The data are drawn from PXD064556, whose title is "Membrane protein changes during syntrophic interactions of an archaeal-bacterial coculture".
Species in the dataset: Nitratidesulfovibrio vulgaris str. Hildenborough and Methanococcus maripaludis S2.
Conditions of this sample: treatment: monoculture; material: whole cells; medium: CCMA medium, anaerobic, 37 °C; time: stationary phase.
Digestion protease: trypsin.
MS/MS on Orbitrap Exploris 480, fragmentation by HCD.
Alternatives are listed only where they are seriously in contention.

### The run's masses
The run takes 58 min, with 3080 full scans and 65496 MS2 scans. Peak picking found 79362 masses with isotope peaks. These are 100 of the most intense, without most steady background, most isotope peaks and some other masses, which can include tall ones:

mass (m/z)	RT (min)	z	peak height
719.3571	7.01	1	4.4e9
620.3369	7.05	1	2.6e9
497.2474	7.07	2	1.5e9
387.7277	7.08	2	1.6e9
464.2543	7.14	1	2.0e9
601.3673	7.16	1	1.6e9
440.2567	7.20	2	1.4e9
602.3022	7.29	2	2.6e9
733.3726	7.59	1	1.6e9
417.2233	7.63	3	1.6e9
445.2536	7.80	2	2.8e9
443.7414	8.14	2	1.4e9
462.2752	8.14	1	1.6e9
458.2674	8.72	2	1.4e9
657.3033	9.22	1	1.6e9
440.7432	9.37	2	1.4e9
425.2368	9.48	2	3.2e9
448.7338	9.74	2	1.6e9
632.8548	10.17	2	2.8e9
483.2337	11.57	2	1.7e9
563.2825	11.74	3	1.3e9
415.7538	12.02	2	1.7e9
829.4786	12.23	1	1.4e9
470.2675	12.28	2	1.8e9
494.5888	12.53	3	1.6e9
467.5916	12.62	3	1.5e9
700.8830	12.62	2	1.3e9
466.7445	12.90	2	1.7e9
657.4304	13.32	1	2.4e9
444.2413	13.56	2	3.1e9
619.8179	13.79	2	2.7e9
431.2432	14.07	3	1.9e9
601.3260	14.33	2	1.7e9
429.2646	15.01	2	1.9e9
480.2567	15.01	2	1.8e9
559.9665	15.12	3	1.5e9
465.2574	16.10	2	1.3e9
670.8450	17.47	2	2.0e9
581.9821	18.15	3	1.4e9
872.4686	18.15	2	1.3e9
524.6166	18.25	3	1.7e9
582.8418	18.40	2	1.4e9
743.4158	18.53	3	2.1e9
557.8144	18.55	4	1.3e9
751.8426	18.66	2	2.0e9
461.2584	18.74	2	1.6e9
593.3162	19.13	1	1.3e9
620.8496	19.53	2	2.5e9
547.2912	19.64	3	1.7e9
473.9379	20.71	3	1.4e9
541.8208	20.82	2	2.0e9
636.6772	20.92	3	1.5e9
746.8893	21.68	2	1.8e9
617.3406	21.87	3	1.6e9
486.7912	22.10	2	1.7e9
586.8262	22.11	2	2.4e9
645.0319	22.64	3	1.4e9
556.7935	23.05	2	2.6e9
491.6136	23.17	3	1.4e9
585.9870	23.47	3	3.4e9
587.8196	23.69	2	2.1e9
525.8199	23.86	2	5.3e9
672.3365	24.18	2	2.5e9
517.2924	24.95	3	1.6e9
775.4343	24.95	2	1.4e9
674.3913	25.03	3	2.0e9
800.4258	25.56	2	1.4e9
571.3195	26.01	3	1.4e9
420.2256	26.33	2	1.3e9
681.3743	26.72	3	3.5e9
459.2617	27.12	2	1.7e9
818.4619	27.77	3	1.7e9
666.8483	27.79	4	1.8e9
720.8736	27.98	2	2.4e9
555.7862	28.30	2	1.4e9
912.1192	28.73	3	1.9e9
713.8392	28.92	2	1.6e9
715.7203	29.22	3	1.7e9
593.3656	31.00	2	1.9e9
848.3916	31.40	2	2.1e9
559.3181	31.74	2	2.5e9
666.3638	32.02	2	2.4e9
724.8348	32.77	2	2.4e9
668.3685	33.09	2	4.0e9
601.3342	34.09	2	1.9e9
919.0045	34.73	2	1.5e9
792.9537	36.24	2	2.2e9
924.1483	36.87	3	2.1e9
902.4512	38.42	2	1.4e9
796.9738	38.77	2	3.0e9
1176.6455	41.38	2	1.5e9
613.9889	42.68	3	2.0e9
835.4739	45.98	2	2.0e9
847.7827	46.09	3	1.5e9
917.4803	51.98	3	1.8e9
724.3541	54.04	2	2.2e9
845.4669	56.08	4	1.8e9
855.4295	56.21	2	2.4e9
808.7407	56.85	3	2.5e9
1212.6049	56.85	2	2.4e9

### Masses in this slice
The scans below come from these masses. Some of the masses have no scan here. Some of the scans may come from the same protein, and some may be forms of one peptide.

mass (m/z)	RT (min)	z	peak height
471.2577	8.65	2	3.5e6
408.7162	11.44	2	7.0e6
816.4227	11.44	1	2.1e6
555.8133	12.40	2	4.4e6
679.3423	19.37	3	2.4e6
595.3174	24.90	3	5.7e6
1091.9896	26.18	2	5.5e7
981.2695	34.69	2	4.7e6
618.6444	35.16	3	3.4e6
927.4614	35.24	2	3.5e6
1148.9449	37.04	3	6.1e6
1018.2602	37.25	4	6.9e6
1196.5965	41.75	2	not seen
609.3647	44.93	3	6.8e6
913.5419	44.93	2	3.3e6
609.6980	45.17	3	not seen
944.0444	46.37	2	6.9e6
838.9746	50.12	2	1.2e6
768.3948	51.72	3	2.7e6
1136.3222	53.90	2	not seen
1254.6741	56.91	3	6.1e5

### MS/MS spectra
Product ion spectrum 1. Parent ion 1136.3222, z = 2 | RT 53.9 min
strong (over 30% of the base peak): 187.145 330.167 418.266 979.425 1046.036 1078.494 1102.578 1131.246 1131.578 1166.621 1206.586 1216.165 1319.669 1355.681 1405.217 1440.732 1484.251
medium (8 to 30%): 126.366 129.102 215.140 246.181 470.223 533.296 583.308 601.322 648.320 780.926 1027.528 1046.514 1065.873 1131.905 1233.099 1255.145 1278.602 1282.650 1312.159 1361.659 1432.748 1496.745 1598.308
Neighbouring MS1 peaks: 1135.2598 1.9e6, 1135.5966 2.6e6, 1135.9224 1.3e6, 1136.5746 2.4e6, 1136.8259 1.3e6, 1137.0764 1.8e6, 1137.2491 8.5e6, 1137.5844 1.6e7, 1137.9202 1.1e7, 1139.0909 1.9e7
Annotated peaks: no ion series assigned
Top candidate: no confident match

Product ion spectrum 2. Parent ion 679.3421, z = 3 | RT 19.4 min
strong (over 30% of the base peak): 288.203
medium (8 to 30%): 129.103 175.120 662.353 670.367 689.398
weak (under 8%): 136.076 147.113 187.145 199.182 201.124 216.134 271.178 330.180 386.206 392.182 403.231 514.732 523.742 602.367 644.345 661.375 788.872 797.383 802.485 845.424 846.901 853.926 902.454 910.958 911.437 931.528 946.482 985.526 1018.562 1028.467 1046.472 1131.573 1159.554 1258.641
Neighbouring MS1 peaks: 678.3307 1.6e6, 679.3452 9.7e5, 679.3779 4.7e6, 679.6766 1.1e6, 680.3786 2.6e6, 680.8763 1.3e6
Annotated peaks: y1 +K = 147.113, y5 = 602.367, y6 +S = 689.398, y7 +L = 802.485, y8 +E = 931.528, y9 +S = 1018.562, y14²⁺ = 797.383, y15²⁺ +I = 853.926, y16²⁺ +N = 910.958, b2 +SK = 216.134, b3 +N = 330.180, b6 +ISN = 644.345, y1-H2O = 129.103, y14-NH3²⁺ = 788.872, y15-NH3²⁺ = 845.424
Top candidate: SKNISNMNESELSELRGK (confidence 0.99)
Source protein: ABC transporter ATP-binding protein (MMP0523, Q6LZV0)

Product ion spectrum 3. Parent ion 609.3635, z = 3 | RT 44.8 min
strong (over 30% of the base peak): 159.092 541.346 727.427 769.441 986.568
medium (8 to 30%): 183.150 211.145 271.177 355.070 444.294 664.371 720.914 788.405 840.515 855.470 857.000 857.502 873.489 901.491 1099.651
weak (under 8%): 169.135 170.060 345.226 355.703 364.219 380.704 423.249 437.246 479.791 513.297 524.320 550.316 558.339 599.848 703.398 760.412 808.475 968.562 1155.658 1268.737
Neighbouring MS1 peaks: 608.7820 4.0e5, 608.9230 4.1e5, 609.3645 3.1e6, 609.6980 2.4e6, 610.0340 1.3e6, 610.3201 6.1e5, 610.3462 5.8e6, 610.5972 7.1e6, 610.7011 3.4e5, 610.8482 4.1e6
Annotated peaks: y3 +LGR = 345.226, y4 +V = 444.294, y5 +P = 541.346, y5²⁺ = 271.177, y6 +W = 727.427, y6²⁺ = 364.219, y7 +I = 840.515, y10 +DSI = 1155.658, y11 +I = 1268.737, y12²⁺ +H = 703.398, y14²⁺ +PL = 808.475, y15²⁺ +P = 857.000, b2 +IP = 211.145, b5 +PLH = 558.339, b8 +IDS = 873.489, b8²⁺ = 437.246, b9 +I = 986.568, b10 +I = 1099.651, y5-NH3 = 524.320, y6-NH3²⁺ = 355.703, b8-H2O = 855.470, b9-H2O = 968.562, a2 = 183.150, immonium W = 159.092, y15²⁺+i = 857.502
Top candidate: IPPLHIDSIIWPVLGR (confidence 0.99)
Source protein: N-glycosylase/DNA lyase (MMP0304, Q6M0G7)

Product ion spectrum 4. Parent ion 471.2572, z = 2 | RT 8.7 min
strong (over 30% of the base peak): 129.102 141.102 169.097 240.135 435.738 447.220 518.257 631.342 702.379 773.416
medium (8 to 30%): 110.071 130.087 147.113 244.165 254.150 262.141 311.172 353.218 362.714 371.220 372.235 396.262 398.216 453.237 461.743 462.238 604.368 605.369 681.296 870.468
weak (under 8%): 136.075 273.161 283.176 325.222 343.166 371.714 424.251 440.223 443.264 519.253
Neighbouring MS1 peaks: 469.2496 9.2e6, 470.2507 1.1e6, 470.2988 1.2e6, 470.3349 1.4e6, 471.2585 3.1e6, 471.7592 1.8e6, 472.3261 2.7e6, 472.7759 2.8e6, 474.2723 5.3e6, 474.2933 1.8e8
Annotated peaks: y4 = 518.257, y5 +L = 631.342, y6 +A = 702.379, b2 +(-17.03)-QK = 240.135, b3 +A = 311.172, a3 = 283.176
Top candidate: (-17.03)-QKALDEVR (confidence 0.40)
Source protein: Periplasmic chaperone PpiD (DVU_1065, Q72D64, Nitratidesulfovibrio vulgaris), if the peptide is right

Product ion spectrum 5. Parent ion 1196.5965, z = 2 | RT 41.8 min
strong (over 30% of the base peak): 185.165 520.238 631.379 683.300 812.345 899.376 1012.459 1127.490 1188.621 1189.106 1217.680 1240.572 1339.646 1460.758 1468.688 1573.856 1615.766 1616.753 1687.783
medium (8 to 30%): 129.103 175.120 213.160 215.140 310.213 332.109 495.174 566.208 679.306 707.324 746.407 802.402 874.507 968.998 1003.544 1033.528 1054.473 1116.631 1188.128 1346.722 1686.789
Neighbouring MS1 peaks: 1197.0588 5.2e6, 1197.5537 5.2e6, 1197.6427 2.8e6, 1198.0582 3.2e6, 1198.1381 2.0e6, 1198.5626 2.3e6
Annotated peaks: no ion series assigned
Top candidate: no reliable match
Several fragments fit a peptide of similar m/z: LVSDEYAFEVIDISEYGNSDK/2 at m/z 1197.05, with b2 = 213.160, y5 = 520.238, y6 = 683.300, b6 = 707.324, y7 = 812.345, y8 = 899.376, y9 = 1012.459, b9 = 1054.473, y10 = 1127.490, y11 = 1240.572, y12 = 1339.646, y13 = 1468.688, y15 = 1686.789

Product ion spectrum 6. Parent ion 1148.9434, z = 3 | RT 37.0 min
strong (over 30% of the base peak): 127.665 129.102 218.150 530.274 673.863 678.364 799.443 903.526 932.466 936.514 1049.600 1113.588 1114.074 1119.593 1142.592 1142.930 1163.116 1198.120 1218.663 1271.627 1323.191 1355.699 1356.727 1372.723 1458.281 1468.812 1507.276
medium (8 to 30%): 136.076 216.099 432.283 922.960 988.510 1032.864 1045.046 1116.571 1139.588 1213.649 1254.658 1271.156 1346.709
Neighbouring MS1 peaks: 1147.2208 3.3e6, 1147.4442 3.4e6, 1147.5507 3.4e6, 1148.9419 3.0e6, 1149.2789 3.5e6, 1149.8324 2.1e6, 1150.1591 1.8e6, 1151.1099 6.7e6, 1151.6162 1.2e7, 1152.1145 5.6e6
Annotated peaks: no ion series assigned
Top candidate: unassigned

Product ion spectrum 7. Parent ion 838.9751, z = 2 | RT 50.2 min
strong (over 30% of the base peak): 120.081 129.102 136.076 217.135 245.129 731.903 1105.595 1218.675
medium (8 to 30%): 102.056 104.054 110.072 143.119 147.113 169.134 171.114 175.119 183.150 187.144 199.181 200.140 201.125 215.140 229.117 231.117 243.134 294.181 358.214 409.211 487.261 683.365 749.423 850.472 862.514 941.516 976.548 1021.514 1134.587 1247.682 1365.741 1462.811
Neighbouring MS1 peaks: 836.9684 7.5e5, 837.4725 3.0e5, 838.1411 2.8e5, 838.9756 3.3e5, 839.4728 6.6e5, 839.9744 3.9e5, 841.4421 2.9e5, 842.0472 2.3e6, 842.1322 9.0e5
Annotated peaks: y1 +K = 147.113, y2 +F = 294.181, y3 +D = 409.211, y6 +NLL = 749.423, y7 +L = 862.514, y8 +N = 976.548, y9 +E = 1105.595, y10 +L = 1218.675, y11 +F = 1365.741, y11²⁺ = 683.365, y12 +P = 1462.811, y12²⁺ = 731.903, b2 +IT = 215.140, y1-H2O = 129.102, a2 = 187.144, int(LD-CO) = 201.125, int(PF-CO) = 217.135, int(LD) = 229.117, int(LE) = 243.134, int(PF) = 245.129, int(PFL) = 358.214, immonium E = 102.056, immonium F = 120.081
Top candidate: ITPFLENLNLLDFK (confidence 0.99)
Source protein: N-glycosylase/DNA lyase (MMP0304, Q6M0G7)

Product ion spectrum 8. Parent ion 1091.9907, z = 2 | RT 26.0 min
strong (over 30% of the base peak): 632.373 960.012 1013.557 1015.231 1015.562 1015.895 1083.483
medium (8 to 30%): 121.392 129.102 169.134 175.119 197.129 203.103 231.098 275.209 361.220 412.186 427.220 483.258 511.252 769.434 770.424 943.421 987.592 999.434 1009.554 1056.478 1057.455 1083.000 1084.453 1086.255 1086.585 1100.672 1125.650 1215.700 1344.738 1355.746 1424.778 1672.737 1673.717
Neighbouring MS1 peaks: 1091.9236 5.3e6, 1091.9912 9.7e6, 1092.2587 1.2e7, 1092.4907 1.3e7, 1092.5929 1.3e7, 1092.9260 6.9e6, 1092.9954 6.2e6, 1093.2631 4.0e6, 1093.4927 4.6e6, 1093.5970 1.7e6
Annotated peaks: no ion series assigned
Top candidate: none found

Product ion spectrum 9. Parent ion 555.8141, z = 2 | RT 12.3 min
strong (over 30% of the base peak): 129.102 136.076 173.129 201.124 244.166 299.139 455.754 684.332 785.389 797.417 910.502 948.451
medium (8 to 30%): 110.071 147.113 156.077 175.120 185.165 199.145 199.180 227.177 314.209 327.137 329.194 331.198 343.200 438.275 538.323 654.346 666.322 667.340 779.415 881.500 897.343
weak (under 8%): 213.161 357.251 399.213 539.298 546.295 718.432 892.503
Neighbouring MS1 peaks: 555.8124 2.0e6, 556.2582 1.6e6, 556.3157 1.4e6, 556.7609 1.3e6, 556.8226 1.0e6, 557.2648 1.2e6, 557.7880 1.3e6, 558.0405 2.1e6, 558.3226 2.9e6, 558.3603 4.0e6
Annotated peaks: y1 +K = 147.113, y2 +P = 244.166, y3 +S = 331.198, y6 +ESH = 684.332, y7 +I = 797.417, y7²⁺ = 399.213, y8 +I = 910.502, y8²⁺ = 455.754, b2 +SI = 201.124, b3 +I = 314.209, y1-H2O = 129.102, y6-H2O = 666.322, b5-H2O = 538.323, a2 = 173.129, int(II-CO) = 199.180, int(II) = 227.177, immonium H = 110.071
Top candidate: SIIIESHSPK (confidence 0.99)
Source protein: Thymidylate synthase (thyA, Q6LYK5)

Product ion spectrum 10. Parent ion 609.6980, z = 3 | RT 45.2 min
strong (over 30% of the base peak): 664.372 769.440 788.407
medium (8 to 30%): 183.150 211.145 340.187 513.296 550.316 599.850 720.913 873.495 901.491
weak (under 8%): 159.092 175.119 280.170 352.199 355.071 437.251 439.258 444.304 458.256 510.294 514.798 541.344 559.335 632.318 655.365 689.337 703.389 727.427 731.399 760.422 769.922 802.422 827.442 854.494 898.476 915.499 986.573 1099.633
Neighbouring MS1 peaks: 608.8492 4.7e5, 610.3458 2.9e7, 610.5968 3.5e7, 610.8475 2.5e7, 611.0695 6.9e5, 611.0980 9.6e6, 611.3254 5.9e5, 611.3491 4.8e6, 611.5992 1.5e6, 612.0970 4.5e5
Annotated peaks: y1 +R = 175.119, y5 = 541.344, y6 +W = 727.427, y12²⁺ = 703.389, b2 +IP = 211.145, b8 = 873.495, b8²⁺ = 437.251, b9 +I = 986.573, b10 +I = 1099.633, a2 = 183.150, immonium W = 159.092
Top candidate: IPPLHIDSIIWPVLGR with an M+1 precursor (confidence 0.60)
Source protein: N-glycosylase/DNA lyase (MMP0304, Q6M0G7), if the peptide is right

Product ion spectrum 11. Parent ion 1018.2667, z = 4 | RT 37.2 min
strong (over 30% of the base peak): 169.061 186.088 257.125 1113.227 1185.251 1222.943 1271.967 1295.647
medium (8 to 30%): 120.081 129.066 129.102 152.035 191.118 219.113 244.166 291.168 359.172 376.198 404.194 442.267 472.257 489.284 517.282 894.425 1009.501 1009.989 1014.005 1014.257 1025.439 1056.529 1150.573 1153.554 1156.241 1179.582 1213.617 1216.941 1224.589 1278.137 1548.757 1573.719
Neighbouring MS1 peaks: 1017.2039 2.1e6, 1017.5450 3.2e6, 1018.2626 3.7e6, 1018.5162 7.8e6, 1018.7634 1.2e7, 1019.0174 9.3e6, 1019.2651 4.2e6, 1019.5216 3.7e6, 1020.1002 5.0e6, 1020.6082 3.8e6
Annotated peaks: no ion series assigned
Top candidate: no confident match

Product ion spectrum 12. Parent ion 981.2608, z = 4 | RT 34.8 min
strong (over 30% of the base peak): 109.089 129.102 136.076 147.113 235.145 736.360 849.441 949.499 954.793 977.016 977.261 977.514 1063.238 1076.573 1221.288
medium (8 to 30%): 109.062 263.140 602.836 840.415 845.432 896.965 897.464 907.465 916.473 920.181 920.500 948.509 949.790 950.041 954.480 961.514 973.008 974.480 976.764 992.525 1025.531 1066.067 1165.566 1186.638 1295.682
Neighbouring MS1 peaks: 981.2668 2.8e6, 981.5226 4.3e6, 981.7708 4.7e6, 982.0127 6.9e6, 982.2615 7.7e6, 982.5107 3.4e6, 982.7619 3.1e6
Annotated peaks: no ion series assigned
Top candidate: no peptide assigned

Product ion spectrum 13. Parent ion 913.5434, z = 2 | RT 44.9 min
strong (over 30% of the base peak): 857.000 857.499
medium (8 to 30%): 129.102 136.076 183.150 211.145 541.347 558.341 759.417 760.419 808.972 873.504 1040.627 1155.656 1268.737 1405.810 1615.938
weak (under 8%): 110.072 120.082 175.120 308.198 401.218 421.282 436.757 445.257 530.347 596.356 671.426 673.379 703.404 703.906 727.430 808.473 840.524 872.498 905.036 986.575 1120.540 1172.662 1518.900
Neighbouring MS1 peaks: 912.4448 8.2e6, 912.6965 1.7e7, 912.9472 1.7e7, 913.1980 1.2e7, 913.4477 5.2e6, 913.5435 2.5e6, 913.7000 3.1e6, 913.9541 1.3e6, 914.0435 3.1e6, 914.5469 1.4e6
Same neutral mass as scan 3, in a different charge state and at about the same time. The peaks in common include that scan's b9, y5, y6, y10, y11, y12²⁺, y14²⁺ and y15²⁺.
Annotated peaks: y1 +R = 175.120, y5 = 541.347, y6 +W = 727.430, y9 +SII = 1040.627, y10 +D = 1155.656, y11 +I = 1268.737, y12 +H = 1405.810, y12²⁺ = 703.404, y13 +L = 1518.900, y14 +P = 1615.938, y14²⁺ = 808.473, y15²⁺ +P = 857.000, b2 +IP = 211.145, b3 +P = 308.198, b4 +L = 421.282, b5 +H = 558.341, b6 +I = 671.426, b9 +DSI = 986.575, a2 = 183.150, a5 = 530.347, parent-NH3²⁺ = 905.036, int(PPLH) = 445.257, immonium H = 110.072, y12²⁺+i = 703.906, y14²⁺+i = 808.972, y15²⁺+i = 857.499
Top candidate: IPPLHIDSIIWPVLGR (confidence 0.99)
Source protein: N-glycosylase/DNA lyase (MMP0304, Q6M0G7)
Likely co-fragmented peptide: RVTAPAYLISVAENDAIEYVSNSPM(+15.99)ASENHPER/4 at m/z 912.45, with y3 = 401.218, b6 = 596.356, b7 = 759.417, b8 = 872.498

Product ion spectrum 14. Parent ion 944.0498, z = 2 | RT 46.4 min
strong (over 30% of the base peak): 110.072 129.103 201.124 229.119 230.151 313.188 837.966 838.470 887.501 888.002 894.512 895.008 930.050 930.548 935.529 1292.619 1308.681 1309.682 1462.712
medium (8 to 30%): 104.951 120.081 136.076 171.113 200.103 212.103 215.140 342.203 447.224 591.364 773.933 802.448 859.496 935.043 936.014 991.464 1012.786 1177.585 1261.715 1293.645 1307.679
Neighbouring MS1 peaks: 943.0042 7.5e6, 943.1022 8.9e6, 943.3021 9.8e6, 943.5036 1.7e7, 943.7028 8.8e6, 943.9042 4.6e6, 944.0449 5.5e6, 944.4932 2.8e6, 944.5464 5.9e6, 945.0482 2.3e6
Annotated peaks: no ion series assigned
Top candidate: unidentified

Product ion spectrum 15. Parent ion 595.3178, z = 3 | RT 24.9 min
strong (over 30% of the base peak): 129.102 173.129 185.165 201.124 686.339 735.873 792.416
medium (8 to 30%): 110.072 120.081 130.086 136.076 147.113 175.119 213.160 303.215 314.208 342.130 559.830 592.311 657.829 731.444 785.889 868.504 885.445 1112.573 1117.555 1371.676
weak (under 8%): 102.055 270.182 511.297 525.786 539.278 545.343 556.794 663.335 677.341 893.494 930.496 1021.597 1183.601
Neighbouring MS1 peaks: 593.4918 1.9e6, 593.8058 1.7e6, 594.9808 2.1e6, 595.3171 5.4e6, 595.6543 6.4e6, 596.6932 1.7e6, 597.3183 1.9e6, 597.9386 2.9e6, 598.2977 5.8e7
Annotated peaks: no ion series assigned
Top candidate: unassigned

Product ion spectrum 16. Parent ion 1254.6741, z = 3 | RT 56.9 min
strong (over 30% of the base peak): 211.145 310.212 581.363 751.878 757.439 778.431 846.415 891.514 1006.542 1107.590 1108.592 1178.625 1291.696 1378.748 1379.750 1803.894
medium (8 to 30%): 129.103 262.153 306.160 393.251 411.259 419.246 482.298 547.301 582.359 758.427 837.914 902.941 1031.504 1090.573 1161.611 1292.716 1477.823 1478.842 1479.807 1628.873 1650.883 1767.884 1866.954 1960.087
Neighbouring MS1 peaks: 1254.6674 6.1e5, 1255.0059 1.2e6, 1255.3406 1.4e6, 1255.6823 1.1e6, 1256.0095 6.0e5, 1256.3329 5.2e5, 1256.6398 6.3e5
Annotated peaks: y2 +MR = 306.160, y3 +I = 419.246, y6 +PYV = 778.431, y7 +I = 891.514, y8 +D = 1006.542, y9 +T = 1107.590, y10 +A = 1178.625, y12 +SI = 1378.748, y13 +V = 1477.823, b9 = 1031.504, b14²⁺ = 751.878, b17 +MGI = 1803.894, y9-NH3 = 1090.573, y10-NH3 = 1161.611, int(IP) = 211.145, int(PIV) = 310.212, int(PIVT) = 411.259, int(PIVTA) = 482.298, y9+i = 1108.592, y12+i = 1379.750
Top candidate: MIDTDVDKIVTAEAMGIPIVTAVSIATDIPYVIMR (confidence 0.90)
Source protein: Hypoxanthine/guanine phosphoribosyltransferase (hpt, Q6M0X3)

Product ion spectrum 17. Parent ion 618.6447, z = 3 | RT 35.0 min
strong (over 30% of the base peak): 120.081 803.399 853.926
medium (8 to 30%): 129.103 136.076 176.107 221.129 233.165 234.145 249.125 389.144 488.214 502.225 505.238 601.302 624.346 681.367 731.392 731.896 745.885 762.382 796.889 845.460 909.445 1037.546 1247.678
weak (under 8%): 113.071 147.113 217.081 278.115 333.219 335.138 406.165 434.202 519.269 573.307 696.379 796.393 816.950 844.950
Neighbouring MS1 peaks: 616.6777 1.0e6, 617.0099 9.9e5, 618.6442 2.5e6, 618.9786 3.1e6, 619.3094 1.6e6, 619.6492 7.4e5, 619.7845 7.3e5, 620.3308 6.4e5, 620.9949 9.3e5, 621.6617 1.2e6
Annotated peaks: y1 +K = 147.113, y2 +S = 234.145, y3 +V = 333.219, y6 +WNE = 762.382, y7 +F = 909.445, y8 +K = 1037.546, y8²⁺ = 519.269, y10 +PI = 1247.678, y10²⁺ = 624.346, y11²⁺ +N = 681.367, y12²⁺ +E = 745.885, y13²⁺ +D = 803.399, y14²⁺ +T = 853.926, b2 +FT = 249.125, y1-H2O = 129.103, a2 = 221.129, int(TD) = 217.081, immonium F = 120.081
Top candidate: FTDENPIKFWNEVSK (confidence 0.99)
Source protein: N-glycosylase/DNA lyase (MMP0304, Q6M0G7)

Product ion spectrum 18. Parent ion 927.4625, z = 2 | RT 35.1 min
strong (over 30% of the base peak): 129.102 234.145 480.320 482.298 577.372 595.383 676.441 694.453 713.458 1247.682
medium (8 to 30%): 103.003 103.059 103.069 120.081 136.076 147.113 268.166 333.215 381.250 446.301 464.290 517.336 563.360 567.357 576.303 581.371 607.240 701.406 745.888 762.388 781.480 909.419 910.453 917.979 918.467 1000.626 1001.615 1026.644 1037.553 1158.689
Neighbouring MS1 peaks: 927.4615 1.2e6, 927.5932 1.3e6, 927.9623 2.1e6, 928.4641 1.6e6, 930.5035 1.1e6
The same neutral mass as scan 17, in a different charge state and at about the same time. Recurring here: that scan's y1, y2, y3, y6, y8, y10 and y12²⁺.
Annotated peaks: y1 +K = 147.113, y2 +S = 234.145, y3 +V = 333.215, y5 +NE = 576.303, y6 +W = 762.388, y8 +KF = 1037.553, y10 +PI = 1247.682, y12²⁺ +EN = 745.888, b5 = 607.240, y1-H2O = 129.102, parent-H2O²⁺ = 918.467, immonium F = 120.081
Top candidate: FTDENPIKFWNEVSK (confidence 0.99)
Source protein: N-glycosylase/DNA lyase (MMP0304, Q6M0G7)

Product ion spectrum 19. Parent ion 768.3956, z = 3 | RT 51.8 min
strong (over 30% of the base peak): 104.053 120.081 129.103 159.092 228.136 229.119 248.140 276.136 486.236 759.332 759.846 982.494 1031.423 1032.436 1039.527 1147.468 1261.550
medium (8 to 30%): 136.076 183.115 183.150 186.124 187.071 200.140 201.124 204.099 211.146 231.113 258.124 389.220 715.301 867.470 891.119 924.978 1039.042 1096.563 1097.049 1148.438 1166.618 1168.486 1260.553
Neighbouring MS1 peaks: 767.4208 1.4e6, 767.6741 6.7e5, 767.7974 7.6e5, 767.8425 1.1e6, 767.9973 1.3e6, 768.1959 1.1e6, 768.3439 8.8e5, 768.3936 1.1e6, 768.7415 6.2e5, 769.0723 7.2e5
Annotated peaks: no ion series assigned
Top candidate: unknown

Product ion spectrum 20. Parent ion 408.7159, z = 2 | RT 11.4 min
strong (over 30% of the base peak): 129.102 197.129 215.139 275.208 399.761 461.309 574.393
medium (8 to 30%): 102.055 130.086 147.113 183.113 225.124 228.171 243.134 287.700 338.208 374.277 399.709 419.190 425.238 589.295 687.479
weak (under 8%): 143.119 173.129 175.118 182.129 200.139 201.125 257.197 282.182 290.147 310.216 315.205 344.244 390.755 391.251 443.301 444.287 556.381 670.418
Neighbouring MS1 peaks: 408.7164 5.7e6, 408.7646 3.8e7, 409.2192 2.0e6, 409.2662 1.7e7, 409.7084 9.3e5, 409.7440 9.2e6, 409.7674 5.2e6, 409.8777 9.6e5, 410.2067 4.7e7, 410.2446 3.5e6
Annotated peaks: y1 +R = 175.118, y2 +D = 290.147, y3 +E = 419.190, y5 +GL = 589.295, a2 = 200.139, parent-H2O²⁺ = 399.709, immonium E = 102.055
Top candidate: QVGLEDR (confidence 0.90)
Source protein: ABC transporter ATP-binding protein (MMP0523, Q6LZV0)

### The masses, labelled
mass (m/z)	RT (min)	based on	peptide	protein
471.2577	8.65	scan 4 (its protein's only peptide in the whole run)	(-17.03)-QKALDEVR (only a guess)	Periplasmic chaperone PpiD (Q72D64), if the peptide is right (rests on one peptide)
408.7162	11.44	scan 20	QVGLEDR	ABC transporter ATP-binding protein (Q6LZV0)
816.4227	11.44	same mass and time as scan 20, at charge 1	QVGLEDR	ABC transporter ATP-binding protein (Q6LZV0)
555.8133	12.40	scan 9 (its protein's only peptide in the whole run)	SIIIESHSPK	thyA (rests on one peptide)
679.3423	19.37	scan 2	SKNISNMNESELSELRGK	ABC transporter ATP-binding protein (Q6LZV0)
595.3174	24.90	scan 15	no label	-
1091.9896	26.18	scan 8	no label	-
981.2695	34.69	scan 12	no label	-
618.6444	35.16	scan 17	FTDENPIKFWNEVSK	MMP0304
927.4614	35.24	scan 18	FTDENPIKFWNEVSK	MMP0304
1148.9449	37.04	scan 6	no label	-
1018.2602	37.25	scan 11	no label	-
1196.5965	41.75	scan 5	no label	-
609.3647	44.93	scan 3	IPPLHIDSIIWPVLGR	MMP0304
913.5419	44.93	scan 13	IPPLHIDSIIWPVLGR	MMP0304
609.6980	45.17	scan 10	IPPLHIDSIIWPVLGR with an M+1 precursor (uncertain)	MMP0304, if the peptide is right
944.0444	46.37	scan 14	no label	-
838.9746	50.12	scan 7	ITPFLENLNLLDFK	MMP0304
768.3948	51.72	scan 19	no label	-
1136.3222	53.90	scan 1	no label	-
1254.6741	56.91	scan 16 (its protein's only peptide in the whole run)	MIDTDVDKIVTAEAMGIPIVTAVSIATDIPYVIMR	hpt (rests on one peptide)

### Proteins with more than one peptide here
- Scans 2 and 20: 2 peptides of ABC transporter ATP-binding protein (MMP0523, Q6LZV0). These scans cover residues 69-86 and 131-137 of its 234 residues.
- Scans 3, 7, 13, 17 and 18: 3 peptides of N-glycosylase/DNA lyase (MMP0304, Q6M0G7). These scans cover residues 116-129, 195-209 and 213-228 of its 252 residues. Scan 10 may belong here too.